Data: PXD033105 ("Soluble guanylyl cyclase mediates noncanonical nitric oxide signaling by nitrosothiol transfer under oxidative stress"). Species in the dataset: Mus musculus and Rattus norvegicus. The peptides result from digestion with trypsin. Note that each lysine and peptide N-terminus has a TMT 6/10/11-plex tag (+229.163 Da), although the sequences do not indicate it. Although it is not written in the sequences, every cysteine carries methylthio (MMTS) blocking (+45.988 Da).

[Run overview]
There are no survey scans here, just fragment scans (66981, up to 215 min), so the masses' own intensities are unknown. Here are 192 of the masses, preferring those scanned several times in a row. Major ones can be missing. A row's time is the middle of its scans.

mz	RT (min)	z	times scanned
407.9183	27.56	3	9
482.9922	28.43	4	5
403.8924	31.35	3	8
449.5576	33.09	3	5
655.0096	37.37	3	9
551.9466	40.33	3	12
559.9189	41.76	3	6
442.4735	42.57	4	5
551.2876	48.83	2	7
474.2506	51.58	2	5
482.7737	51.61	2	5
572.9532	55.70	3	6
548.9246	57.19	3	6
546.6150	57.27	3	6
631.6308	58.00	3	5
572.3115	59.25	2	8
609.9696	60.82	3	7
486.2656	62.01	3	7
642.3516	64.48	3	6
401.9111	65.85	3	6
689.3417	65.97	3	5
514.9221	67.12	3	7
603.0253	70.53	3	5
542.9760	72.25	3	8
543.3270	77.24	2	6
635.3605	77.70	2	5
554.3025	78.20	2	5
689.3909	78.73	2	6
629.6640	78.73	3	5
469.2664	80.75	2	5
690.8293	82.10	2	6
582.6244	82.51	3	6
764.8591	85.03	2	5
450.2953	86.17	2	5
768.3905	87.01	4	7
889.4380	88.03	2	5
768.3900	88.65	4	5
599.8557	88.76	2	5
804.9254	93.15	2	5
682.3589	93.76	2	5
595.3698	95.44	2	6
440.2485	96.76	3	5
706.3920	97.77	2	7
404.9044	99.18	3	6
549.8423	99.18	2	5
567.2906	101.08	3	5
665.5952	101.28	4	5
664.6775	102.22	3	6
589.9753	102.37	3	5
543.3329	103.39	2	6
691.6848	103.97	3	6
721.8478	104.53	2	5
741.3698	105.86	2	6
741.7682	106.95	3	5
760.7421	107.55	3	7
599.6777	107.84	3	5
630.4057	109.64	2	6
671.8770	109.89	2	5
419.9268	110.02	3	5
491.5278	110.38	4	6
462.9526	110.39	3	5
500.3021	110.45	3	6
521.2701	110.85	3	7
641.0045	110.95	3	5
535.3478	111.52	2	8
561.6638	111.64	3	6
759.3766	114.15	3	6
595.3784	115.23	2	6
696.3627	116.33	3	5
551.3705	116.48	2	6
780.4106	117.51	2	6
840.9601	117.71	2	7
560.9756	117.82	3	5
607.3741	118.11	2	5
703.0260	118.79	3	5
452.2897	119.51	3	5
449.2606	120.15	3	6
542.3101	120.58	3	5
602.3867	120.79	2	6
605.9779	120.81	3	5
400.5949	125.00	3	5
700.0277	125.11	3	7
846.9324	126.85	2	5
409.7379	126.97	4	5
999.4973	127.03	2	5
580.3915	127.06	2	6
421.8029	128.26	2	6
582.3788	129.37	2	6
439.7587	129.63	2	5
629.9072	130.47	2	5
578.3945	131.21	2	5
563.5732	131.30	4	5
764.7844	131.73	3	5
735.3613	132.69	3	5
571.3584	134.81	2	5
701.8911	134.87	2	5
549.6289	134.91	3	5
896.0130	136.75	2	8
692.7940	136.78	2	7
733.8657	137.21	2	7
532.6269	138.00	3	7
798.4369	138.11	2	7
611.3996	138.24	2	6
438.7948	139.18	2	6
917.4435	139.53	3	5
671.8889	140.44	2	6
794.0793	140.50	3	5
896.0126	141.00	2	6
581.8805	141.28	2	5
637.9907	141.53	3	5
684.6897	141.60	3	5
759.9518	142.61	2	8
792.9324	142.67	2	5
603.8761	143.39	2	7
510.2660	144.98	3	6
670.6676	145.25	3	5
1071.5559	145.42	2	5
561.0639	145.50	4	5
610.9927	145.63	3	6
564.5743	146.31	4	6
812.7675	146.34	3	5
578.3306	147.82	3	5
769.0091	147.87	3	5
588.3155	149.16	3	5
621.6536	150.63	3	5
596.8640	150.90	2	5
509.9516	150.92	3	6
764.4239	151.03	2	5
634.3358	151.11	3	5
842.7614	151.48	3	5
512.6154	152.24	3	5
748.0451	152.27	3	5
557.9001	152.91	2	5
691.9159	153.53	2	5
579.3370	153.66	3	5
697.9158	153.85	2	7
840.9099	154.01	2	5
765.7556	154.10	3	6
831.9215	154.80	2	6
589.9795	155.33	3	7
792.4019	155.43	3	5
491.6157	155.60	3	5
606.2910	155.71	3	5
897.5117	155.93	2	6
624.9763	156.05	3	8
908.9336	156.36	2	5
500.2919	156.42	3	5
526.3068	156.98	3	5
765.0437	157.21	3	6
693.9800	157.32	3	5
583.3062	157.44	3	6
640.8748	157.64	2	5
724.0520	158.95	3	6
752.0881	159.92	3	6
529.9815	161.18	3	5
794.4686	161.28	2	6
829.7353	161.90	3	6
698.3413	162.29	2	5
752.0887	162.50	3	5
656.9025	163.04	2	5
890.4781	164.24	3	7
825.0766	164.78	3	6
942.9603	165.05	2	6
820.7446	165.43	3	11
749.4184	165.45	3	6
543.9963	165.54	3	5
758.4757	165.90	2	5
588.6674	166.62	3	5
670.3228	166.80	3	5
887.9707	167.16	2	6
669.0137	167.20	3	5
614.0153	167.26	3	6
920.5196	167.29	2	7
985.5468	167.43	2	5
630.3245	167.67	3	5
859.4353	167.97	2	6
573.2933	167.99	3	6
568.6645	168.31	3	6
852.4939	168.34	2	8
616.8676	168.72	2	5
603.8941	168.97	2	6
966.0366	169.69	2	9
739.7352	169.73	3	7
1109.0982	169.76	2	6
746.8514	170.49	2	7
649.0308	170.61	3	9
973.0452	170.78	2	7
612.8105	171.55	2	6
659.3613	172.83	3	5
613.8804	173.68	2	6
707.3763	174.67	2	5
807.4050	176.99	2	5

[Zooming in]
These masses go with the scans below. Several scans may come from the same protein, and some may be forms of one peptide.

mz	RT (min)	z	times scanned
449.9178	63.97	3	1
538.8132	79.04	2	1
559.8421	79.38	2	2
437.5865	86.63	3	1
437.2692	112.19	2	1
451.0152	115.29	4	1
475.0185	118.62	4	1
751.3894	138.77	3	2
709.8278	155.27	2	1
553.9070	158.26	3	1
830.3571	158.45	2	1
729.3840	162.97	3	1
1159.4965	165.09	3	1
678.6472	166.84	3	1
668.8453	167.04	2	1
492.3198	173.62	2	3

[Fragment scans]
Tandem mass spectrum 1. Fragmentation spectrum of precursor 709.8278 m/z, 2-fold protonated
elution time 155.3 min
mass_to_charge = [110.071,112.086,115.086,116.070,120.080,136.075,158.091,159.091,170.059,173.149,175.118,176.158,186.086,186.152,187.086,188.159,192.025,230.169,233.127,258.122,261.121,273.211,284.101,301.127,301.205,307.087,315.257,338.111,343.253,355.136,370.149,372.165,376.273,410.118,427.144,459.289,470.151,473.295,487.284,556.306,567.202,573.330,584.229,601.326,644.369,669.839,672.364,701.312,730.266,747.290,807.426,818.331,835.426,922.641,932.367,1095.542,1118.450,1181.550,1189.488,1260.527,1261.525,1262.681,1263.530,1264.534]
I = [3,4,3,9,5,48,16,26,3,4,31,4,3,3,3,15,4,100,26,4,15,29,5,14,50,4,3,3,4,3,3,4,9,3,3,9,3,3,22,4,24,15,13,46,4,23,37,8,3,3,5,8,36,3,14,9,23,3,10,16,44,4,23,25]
Interpretation: AWNAYPYCR (near certain, 99%)
Protein: Phosphatidylinositol transfer protein alpha isoform (Pitpna, P16446, Rattus norvegicus) (or a close relative)
Fragment matches:
imm. R-NH3 112.086
imm. Y 136.075
y1-NH3 158.091
imm. W 159.091
y1 175.118
internal NA 186.086
whole tag 230.169
internal YP-CO 233.127
internal YP 261.121
a1 273.211
y4-NH3²⁺ 284.101
internal WN 301.127
b1 301.205
y2-NH3 307.087
internal WNA 372.165
internal PYC 410.118
a2 459.289
y3-NH3 470.151
b2 487.284
y4-NH3 567.202
a3 573.330
y4 584.229
b3 601.326
a4 644.369
b4 672.364
p-NH3²⁺ 701.312
y5-NH3 730.266
y5 747.290
a5 807.426
y6 818.331
b5 835.426
y7 932.367
b7 1095.542
y8 1118.450

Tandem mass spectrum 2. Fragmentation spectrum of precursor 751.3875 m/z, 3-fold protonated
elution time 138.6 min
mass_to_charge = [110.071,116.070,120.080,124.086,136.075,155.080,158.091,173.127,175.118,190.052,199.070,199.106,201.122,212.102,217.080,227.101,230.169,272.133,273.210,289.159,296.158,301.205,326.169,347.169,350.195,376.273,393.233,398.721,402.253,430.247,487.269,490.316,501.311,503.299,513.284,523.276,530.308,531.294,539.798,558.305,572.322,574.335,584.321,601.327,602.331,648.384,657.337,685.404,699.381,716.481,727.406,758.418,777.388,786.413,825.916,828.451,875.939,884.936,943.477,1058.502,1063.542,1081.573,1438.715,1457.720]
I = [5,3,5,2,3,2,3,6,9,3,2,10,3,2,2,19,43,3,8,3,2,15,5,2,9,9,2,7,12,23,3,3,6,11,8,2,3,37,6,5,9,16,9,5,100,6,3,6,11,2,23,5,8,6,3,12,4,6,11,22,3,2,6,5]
Interpretation: AETAPPPTSIDDTPEVLNR (near certain, 99%)
Protein: Phosphatidate cytidylyltransferase 2 (Cds2, Q91XU8, Rattus norvegicus)
Fragment matches:
y1-NH3 158.091
internal SI-CO 173.127
y1 175.118
internal DT-H2O 199.070
internal PT 199.106
internal SI 201.122
internal DT 217.080
internal PE 227.101
whole tag 230.169
y2-NH3 272.133
a1 273.210
y2 289.159
internal PPT 296.158
b1 301.205
internal PEV 326.169
a2 402.253
b2 430.247
y4 501.311
a3 503.299
b3-H2O 513.284
b3 531.294
a4 574.335
b4-H2O 584.321
b4 602.331
b5 699.381
y6 727.406
y14²⁺ 777.388
y15²⁺ 825.916
y7 828.451
y8 943.477
y9 1058.502
b9 1081.573
y13-H2O 1438.715

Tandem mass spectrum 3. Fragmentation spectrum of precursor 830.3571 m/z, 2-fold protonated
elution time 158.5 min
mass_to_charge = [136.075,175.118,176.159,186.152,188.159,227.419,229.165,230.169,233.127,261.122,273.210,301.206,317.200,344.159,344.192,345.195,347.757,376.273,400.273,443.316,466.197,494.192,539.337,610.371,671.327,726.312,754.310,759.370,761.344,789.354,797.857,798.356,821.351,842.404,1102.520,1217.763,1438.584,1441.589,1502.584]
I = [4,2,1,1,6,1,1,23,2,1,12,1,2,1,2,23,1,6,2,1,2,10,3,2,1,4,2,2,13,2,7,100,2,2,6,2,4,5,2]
Interpretation: DCPYM(ox)CAYK (near certain, 99%)
Protein: Phosphatidylinositol transfer protein alpha isoform (Pitpna, P16446, Rattus norvegicus)
Fragment matches:
imm. Y 136.075
whole tag 230.169
a1 317.200
b1 345.195
y1 376.273
a2 466.197
b2 494.192
y2 539.337
y3 610.371
a4 726.312
b4 754.310
y4 759.370
p-CH4SO²⁺ 798.356
p-H2O²⁺ 821.351
y5-CH4SO 842.404
y7-CH4SO 1102.520

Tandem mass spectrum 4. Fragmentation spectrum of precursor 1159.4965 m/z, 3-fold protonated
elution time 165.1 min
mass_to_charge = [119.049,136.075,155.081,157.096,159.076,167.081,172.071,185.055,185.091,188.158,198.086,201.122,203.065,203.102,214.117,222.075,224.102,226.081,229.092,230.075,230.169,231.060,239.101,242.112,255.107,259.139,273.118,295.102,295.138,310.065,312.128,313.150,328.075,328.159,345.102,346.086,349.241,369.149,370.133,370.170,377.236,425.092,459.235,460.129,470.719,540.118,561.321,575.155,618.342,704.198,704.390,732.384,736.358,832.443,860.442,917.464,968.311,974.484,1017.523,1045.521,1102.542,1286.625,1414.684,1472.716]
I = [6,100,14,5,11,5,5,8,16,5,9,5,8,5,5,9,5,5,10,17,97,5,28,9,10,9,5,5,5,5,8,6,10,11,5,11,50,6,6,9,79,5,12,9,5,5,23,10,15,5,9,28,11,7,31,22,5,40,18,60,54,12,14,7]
Interpretation: FPSGNQGGAGPSQGSGGGTGGNVYTEDNDDDLYG (very likely, 90%)
Protein: Transitional endoplasmic reticulum ATPase (Vcp, P46462, Rattus norvegicus)
Fragment matches:
imm. Y 136.075
internal GP 155.081
internal PS-CO 157.096
internal GT 159.076
internal PS-H2O 167.081
internal GN 172.071
internal PS 185.091
internal DD-CO 203.065
internal NV 214.117
internal PSG-H2O 224.102
internal GGN 229.092
internal DN 230.075
whole tag 230.169
internal DD 231.060
y2 239.101
internal PSG 242.112
internal SQG-H2O 255.107
internal SQG 273.118
internal PSQ-H2O 295.138
internal PSQ 313.150
internal GGNV 328.159
internal DND 345.102
internal DDD 346.086
a1 349.241
internal GPSQ 370.170
b1 377.236
internal DNDD 460.129
b3 561.321
b4 618.342
a5 704.390
b5 732.384
a6 832.443
b6 860.442
b7 917.464
b8 974.484
a9 1017.523
b9 1045.521
b10 1102.542
b12 1286.625
b13 1414.684

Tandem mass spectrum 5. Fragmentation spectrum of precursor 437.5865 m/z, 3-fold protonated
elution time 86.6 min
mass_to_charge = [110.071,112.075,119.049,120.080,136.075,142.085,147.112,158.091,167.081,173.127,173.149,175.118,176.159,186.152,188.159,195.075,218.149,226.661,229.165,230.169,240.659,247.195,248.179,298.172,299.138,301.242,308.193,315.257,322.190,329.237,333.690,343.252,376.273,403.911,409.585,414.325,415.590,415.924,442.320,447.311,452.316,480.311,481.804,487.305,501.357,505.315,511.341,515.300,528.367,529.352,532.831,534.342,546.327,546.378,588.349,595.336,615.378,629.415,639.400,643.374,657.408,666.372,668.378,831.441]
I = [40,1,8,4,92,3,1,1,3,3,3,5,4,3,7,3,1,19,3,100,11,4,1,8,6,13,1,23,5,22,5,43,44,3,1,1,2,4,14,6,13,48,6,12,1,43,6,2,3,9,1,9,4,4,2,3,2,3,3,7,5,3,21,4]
Interpretation: IHDAGGTVRR (very likely, 95%)
Protein: Probable protein phosphatase 1N (Ppm1n, Q8BGL1, Mus musculus)
Fragment matches:
imm. H 110.071
y1-NH3 158.091
y1 175.118
whole tag 230.169
b2²⁺ 240.659
b3²⁺ 298.172
a1 315.257
b4²⁺ 333.690
b1 343.252
a2 452.316
b2 480.311
y5 588.349
b3 595.336
b4 666.372
y8 831.441

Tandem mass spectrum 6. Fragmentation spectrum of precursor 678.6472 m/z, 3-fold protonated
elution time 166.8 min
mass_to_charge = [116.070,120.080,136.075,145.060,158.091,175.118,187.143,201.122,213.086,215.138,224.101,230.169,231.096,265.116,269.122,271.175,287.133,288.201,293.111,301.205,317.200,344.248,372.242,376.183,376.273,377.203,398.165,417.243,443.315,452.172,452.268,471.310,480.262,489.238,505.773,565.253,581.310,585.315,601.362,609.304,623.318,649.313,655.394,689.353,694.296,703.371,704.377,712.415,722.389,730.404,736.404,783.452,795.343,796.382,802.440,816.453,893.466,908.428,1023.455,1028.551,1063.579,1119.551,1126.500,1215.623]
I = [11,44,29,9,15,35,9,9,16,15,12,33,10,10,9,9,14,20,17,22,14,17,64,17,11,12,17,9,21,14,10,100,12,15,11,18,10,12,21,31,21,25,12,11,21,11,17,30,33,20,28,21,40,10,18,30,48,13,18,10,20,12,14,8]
Interpretation: M(ox)TNGFSGADLTEICQR (near certain, 99%)
Protein: Transitional endoplasmic reticulum ATPase (Vcp, P46462, Rattus norvegicus)
Fragment matches:
imm. F 120.080
y1-NH3 158.091
y1 175.118
whole tag 230.169
b1 377.203
y3 452.172
y4 565.253
b4-CH4SO 585.315
b4 649.313
y5 694.296
y6 795.343
b5 796.382
y7 908.428
y8 1023.455
b9 1126.500

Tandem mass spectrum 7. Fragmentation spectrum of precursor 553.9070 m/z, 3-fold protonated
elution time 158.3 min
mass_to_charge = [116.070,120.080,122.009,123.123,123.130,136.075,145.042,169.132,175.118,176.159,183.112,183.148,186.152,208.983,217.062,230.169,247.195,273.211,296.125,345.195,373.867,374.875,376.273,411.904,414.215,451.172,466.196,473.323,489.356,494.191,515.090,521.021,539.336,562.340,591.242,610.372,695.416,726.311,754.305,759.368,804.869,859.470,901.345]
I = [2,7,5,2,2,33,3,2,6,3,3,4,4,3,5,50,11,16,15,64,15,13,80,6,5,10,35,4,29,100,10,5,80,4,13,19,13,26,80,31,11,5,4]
Same neutral mass as scan 3, at another charge and at about the same time. Recurring here: that scan's b1, b2, b4, y1, y2, y3 and y4.
Interpretation: DCPYM(ox)CAYK (near certain, 99%)
Protein: Phosphatidylinositol transfer protein alpha isoform (Pitpna, P16446, Rattus norvegicus)
Fragment matches:
imm. Y 136.075
whole tag 230.169
b1 345.195
y1 376.273
a2 466.196
b2 494.191
y2 539.336
b3 591.242
y3 610.372
a4 726.311
b4 754.305
y4 759.368
b5 901.345

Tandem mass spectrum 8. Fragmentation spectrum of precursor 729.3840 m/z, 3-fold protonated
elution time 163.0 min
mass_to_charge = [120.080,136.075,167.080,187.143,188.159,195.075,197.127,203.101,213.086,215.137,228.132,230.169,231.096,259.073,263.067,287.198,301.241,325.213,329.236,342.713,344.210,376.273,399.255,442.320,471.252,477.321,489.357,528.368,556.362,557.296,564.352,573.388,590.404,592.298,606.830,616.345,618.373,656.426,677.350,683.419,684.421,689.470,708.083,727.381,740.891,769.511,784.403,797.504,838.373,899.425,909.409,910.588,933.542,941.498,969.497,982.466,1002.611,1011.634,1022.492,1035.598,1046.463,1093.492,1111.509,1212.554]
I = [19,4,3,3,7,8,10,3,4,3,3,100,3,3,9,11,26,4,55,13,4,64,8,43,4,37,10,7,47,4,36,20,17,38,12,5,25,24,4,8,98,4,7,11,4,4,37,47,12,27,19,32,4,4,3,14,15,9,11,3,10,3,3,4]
Interpretation: VINQILTEM(ox)DGM(diox)STK (very likely, 90%)
Protein: Transitional endoplasmic reticulum ATPase (Vcp, P46462, Rattus norvegicus)
Fragment matches:
internal LT-CO 187.143
internal LT-H2O 197.127
internal TE-CO 203.101
internal TE-H2O 213.086
internal LT 215.137
internal IN 228.132
whole tag 230.169
internal TE 231.096
internal M(ox)D 263.067
a1 301.241
b1 329.236
y1 376.273
b2 442.320
y2 477.321
a3 528.368
b3 556.362
y3 564.352
a4 656.426
b4 684.421
y4 727.381
a5 769.511
y5 784.403
b5 797.504
y6 899.425
b6 910.588
y7-CH4SO 982.466
b7 1011.634
y7 1046.463
y8-CH4SO 1111.509
y9-CH4SO 1212.554

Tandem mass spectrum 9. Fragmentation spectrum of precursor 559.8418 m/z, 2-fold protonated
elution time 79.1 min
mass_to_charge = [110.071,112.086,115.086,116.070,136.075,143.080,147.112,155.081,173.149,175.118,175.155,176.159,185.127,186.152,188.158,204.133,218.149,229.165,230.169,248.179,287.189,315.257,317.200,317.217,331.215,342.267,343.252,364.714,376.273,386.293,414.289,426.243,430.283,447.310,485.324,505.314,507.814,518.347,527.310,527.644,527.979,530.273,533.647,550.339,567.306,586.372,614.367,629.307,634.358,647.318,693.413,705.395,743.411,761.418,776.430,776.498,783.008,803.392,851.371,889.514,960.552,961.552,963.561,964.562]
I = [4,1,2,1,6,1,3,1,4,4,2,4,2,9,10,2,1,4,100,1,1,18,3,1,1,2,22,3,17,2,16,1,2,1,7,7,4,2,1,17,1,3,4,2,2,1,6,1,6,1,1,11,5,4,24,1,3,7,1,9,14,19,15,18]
Interpretation: no peptide assigned

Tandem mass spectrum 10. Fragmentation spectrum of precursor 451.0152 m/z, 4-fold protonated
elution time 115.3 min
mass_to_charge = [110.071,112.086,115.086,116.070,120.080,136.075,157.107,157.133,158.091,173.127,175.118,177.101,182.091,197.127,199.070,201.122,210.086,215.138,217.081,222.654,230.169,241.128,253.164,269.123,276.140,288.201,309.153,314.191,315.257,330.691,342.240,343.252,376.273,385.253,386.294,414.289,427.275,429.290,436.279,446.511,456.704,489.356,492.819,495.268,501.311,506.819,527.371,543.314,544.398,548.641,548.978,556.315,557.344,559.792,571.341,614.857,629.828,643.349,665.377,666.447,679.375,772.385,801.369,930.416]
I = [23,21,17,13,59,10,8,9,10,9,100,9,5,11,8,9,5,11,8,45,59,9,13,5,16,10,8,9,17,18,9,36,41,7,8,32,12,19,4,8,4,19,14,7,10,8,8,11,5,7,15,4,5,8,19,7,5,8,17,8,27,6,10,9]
Interpretation: LAIRESIESEIRR (near certain, 99%)
Protein: Transitional endoplasmic reticulum ATPase (Vcp, P46462, Rattus norvegicus)
Fragment matches:
imm. R-NH3 112.086
y1-H2O 157.107
y1-NH3 158.091
internal SI-CO 173.127
y1 175.118
internal ES-H2O 199.070
internal SI 201.122
internal ES 217.081
y3²⁺ 222.654
whole tag 230.169
y2-NH3 314.191
a1 315.257
y5²⁺ 330.691
b4²⁺ 342.240
b1 343.252
a2 386.294
b2 414.289
y3-NH3 427.275
p-H2O⁴⁺ 446.511
y8²⁺ 495.268
b7²⁺ 506.819
b3 527.371
y4-NH3 556.315
y9²⁺ 559.792
b8²⁺ 571.341
b9²⁺ 614.857
y5-NH3 643.349
b4-NH3 666.447
b10²⁺ 679.375
y6-NH3 772.385

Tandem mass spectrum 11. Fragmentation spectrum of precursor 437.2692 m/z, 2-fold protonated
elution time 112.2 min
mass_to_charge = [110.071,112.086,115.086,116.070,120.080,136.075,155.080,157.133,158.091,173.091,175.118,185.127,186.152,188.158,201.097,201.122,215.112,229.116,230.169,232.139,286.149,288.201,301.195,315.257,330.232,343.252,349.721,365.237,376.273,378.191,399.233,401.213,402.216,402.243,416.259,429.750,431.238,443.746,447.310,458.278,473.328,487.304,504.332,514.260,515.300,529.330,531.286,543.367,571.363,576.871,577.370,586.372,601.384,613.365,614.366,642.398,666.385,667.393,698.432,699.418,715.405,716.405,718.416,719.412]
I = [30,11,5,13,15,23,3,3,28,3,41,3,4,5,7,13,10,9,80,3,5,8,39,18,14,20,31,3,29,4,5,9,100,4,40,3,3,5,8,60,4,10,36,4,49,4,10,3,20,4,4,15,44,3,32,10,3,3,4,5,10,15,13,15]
Interpretation: no confident match

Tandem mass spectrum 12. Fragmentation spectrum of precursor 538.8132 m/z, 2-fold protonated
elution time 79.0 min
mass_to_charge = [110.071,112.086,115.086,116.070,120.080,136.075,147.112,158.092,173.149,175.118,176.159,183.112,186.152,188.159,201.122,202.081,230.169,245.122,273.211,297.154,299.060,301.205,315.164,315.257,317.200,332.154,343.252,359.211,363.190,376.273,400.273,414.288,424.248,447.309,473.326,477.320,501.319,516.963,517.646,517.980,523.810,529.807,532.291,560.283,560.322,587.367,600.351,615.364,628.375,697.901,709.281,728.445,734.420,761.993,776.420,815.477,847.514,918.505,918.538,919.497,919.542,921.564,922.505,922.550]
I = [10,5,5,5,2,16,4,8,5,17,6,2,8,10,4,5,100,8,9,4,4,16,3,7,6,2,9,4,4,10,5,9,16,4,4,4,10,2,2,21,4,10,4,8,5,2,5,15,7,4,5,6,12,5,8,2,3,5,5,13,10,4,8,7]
Interpretation: ALSNLSSR (very likely, 90%)
Protein: Phosphatidate cytidylyltransferase 2 (Cds2, Q91XU8, Rattus norvegicus)
Fragment matches:
imm. R-NH3 112.086
y1-NH3 158.092
y1 175.118
whole tag 230.169
y2-NH3 245.122
a1 273.211
internal LSN-H2O 297.154
b1 301.205
internal LSN 315.164
y3-NH3 332.154
b2 414.288
a3 473.326
b3 501.319
p-H2O²⁺ 529.807
a4 587.367
b4 615.364
b5 728.445
y7 776.420
b6 815.477

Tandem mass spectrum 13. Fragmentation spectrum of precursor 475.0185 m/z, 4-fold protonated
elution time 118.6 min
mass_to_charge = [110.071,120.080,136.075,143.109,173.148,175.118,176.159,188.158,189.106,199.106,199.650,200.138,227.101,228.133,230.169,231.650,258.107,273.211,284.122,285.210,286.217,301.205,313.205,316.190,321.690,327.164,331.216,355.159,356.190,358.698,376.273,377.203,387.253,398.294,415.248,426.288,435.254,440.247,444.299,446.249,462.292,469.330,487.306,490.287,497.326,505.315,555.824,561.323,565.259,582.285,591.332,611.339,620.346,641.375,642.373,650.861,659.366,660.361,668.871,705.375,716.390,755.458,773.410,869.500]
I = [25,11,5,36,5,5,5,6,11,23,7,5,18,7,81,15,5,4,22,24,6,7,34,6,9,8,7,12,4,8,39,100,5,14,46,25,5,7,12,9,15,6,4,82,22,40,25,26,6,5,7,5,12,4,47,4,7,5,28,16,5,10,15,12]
Interpretation: M(ox)LAPEGALNIHEK (near certain, 99%)
Protein: Phosphatidylinositol transfer protein alpha isoform (Pitpna, P16446, Rattus norvegicus)
Fragment matches:
imm. H 110.071
internal PE-CO 199.106
internal LN-CO 200.138
internal PE 227.101
internal LN 228.133
whole tag 230.169
internal EGA 258.107
internal PEG 284.122
y3²⁺ 321.690
internal APEG 355.159
internal GALN 356.190
y1 376.273
b1 377.203
b2-CH4SO 426.288
y5²⁺ 435.254
y10³⁺ 446.249
a2 462.292
y2-H2O 487.306
b2 490.287
b3-CH4SO 497.326
y2 505.315
y8²⁺ 555.824
b3 561.323
internal PEGALN 582.285
y9-H2O²⁺ 611.339
y9²⁺ 620.346
y3 642.373
y10-NH3²⁺ 660.361
y10²⁺ 668.871
y4 755.458
y5 869.500

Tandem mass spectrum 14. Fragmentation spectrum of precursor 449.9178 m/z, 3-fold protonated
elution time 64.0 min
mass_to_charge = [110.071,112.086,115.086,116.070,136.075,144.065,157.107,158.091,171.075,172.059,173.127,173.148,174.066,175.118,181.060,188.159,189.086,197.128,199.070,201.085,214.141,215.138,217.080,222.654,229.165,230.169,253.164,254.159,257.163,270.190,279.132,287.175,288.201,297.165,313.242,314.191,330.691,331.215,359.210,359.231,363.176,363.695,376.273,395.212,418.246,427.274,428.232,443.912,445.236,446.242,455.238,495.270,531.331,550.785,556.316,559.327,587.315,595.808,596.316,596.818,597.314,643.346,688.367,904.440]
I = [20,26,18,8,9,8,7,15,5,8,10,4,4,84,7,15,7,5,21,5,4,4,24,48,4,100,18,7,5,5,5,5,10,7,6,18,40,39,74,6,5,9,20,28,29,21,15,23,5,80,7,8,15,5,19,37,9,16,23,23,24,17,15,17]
Compared with scan 10, the neutral mass is about 453.30 Da lighter. Shared peaks include scan 10's y1, y3²⁺, y5²⁺ and y8²⁺.
Interpretation: ESIESEIRR (near certain, 99%)
Protein: Transitional endoplasmic reticulum ATPase (Vcp, P46462, Rattus norvegicus)
Fragment matches:
imm. R-NH3 112.086
y1-H2O 157.107
y1-NH3 158.091
y1 175.118
internal ES-CO 189.086
internal ES-H2O 199.070
y3-NH3²⁺ 214.141
internal ES 217.080
y3²⁺ 222.654
whole tag 230.169
internal IR 270.190
y4²⁺ 287.175
y2-NH3 314.191
y5²⁺ 330.691
y2 331.215
b1 359.210
y6²⁺ 395.212
a2 418.246
y3-NH3 427.274
b2-H2O 428.232
p-H2O³⁺ 443.912
b2 446.242
y8²⁺ 495.270
a3 531.331
y4-NH3 556.316
b3 559.327
b8²⁺ 587.315
y5-NH3 643.346
b4 688.367
b6 904.440

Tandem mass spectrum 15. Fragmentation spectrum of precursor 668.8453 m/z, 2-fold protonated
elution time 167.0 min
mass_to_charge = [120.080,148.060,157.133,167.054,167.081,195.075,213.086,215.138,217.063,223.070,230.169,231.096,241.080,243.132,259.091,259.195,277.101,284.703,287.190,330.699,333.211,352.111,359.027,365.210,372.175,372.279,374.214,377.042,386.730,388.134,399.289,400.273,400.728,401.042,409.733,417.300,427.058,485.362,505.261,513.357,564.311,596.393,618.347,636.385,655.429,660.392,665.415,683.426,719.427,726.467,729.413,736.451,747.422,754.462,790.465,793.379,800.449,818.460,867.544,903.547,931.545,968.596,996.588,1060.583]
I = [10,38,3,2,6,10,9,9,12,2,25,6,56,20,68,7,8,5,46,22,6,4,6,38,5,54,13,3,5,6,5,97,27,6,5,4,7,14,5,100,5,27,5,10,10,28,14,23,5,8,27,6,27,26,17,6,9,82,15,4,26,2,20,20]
Interpretation: GILM(ox)SALEEE (near certain, 99%)
Protein: Phosphatidate cytidylyltransferase 2 (Cds2, Q91XU8, Rattus norvegicus)
Fragment matches:
y1 148.060
internal LE-CO 215.138
whole tag 230.169
internal LE 243.132
y2-H2O 259.091
a1 259.195
y2 277.101
b1 287.190
internal LEE 372.175
a2 372.279
y3-H2O 388.134
b2 400.273
a3 485.362
b3 513.357
b4-CH4SO 596.393
b4 660.392
b5-CH4SO 683.426
a5 719.427
b5-H2O 729.413
b5 747.422
b6-CH4SO 754.462
a6 790.465
b6-H2O 800.449
b6 818.460
b7-CH4SO 867.544
a7 903.547
b7 931.545
b8-CH4SO 996.588
b8 1060.583

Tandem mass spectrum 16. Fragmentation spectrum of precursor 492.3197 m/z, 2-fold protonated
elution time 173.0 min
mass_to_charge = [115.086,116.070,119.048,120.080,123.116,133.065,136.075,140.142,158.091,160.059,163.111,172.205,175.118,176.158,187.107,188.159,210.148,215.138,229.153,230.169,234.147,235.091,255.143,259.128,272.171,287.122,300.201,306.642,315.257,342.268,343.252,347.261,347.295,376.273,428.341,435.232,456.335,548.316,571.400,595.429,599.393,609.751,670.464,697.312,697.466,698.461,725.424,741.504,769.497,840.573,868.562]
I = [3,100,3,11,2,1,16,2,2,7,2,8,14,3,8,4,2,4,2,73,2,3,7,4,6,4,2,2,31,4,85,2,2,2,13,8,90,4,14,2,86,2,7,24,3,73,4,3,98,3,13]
Interpretation: LLLLDAP (long shot, 35%) / other (likely, 65%)
Protein: Tuberoinfundibular peptide of 39 residues (Pth2, P0C172, Rattus norvegicus), if the peptide is right
Fragment matches:
y1 116.070
y2 187.107
whole tag 230.169
a1 315.257
b1 343.252
a2 428.341
b2 456.335
a6 840.573
b6 868.562

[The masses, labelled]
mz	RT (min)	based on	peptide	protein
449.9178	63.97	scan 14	ESIESEIRR	Vcp
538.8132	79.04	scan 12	ALSNLSSR	Cds2
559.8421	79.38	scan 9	unknown	-
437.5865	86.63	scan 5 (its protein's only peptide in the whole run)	IHDAGGTVRR	Ppm1n (rests on one peptide)
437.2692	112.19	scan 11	unknown	-
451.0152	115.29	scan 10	LAIRESIESEIRR	Vcp
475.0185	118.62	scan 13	M(ox)LAPEGALNIHEK	Pitpna
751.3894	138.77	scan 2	AETAPPPTSIDDTPEVLNR	Cds2
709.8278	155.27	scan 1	AWNAYPYCR	Pitpna (or a close relative)
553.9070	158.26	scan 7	DCPYM(ox)CAYK	Pitpna
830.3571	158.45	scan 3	DCPYM(ox)CAYK	Pitpna
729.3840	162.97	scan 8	VINQILTEM(ox)DGM(diox)STK	Vcp
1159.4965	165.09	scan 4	FPSGNQGGAGPSQGSGGGTGGNVYTEDNDDDLYG	Vcp
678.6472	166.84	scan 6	M(ox)TNGFSGADLTEICQR	Vcp
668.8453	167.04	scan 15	GILM(ox)SALEEE	Cds2
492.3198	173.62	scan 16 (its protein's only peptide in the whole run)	LLLLDAP (only a guess)	Pth2, if the peptide is right (rests on one peptide)

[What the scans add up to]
- Scans 1, 3, 7 and 13: 3 peptides of Phosphatidylinositol transfer protein alpha isoform (Pitpna, P16446, Rattus norvegicus). These scans cover residues 75-96 and 187-195 of its 271 residues. 1 of the peptides could also come from a close relative.
- Scans 2, 12 and 15: 3 peptides of Phosphatidate cytidylyltransferase 2 (Cds2, Q91XU8, Rattus norvegicus). These scans cover residues 38-64 and 434-443 of its 443 residues.
- Scans 4, 6, 8, 10 and 14: 5 peptides of Transitional endoplasmic reticulum ATPase (Vcp, P46462, Rattus norvegicus). These scans cover residues 600-614, 678-693, 697-709 and 773-806 of its 806 residues.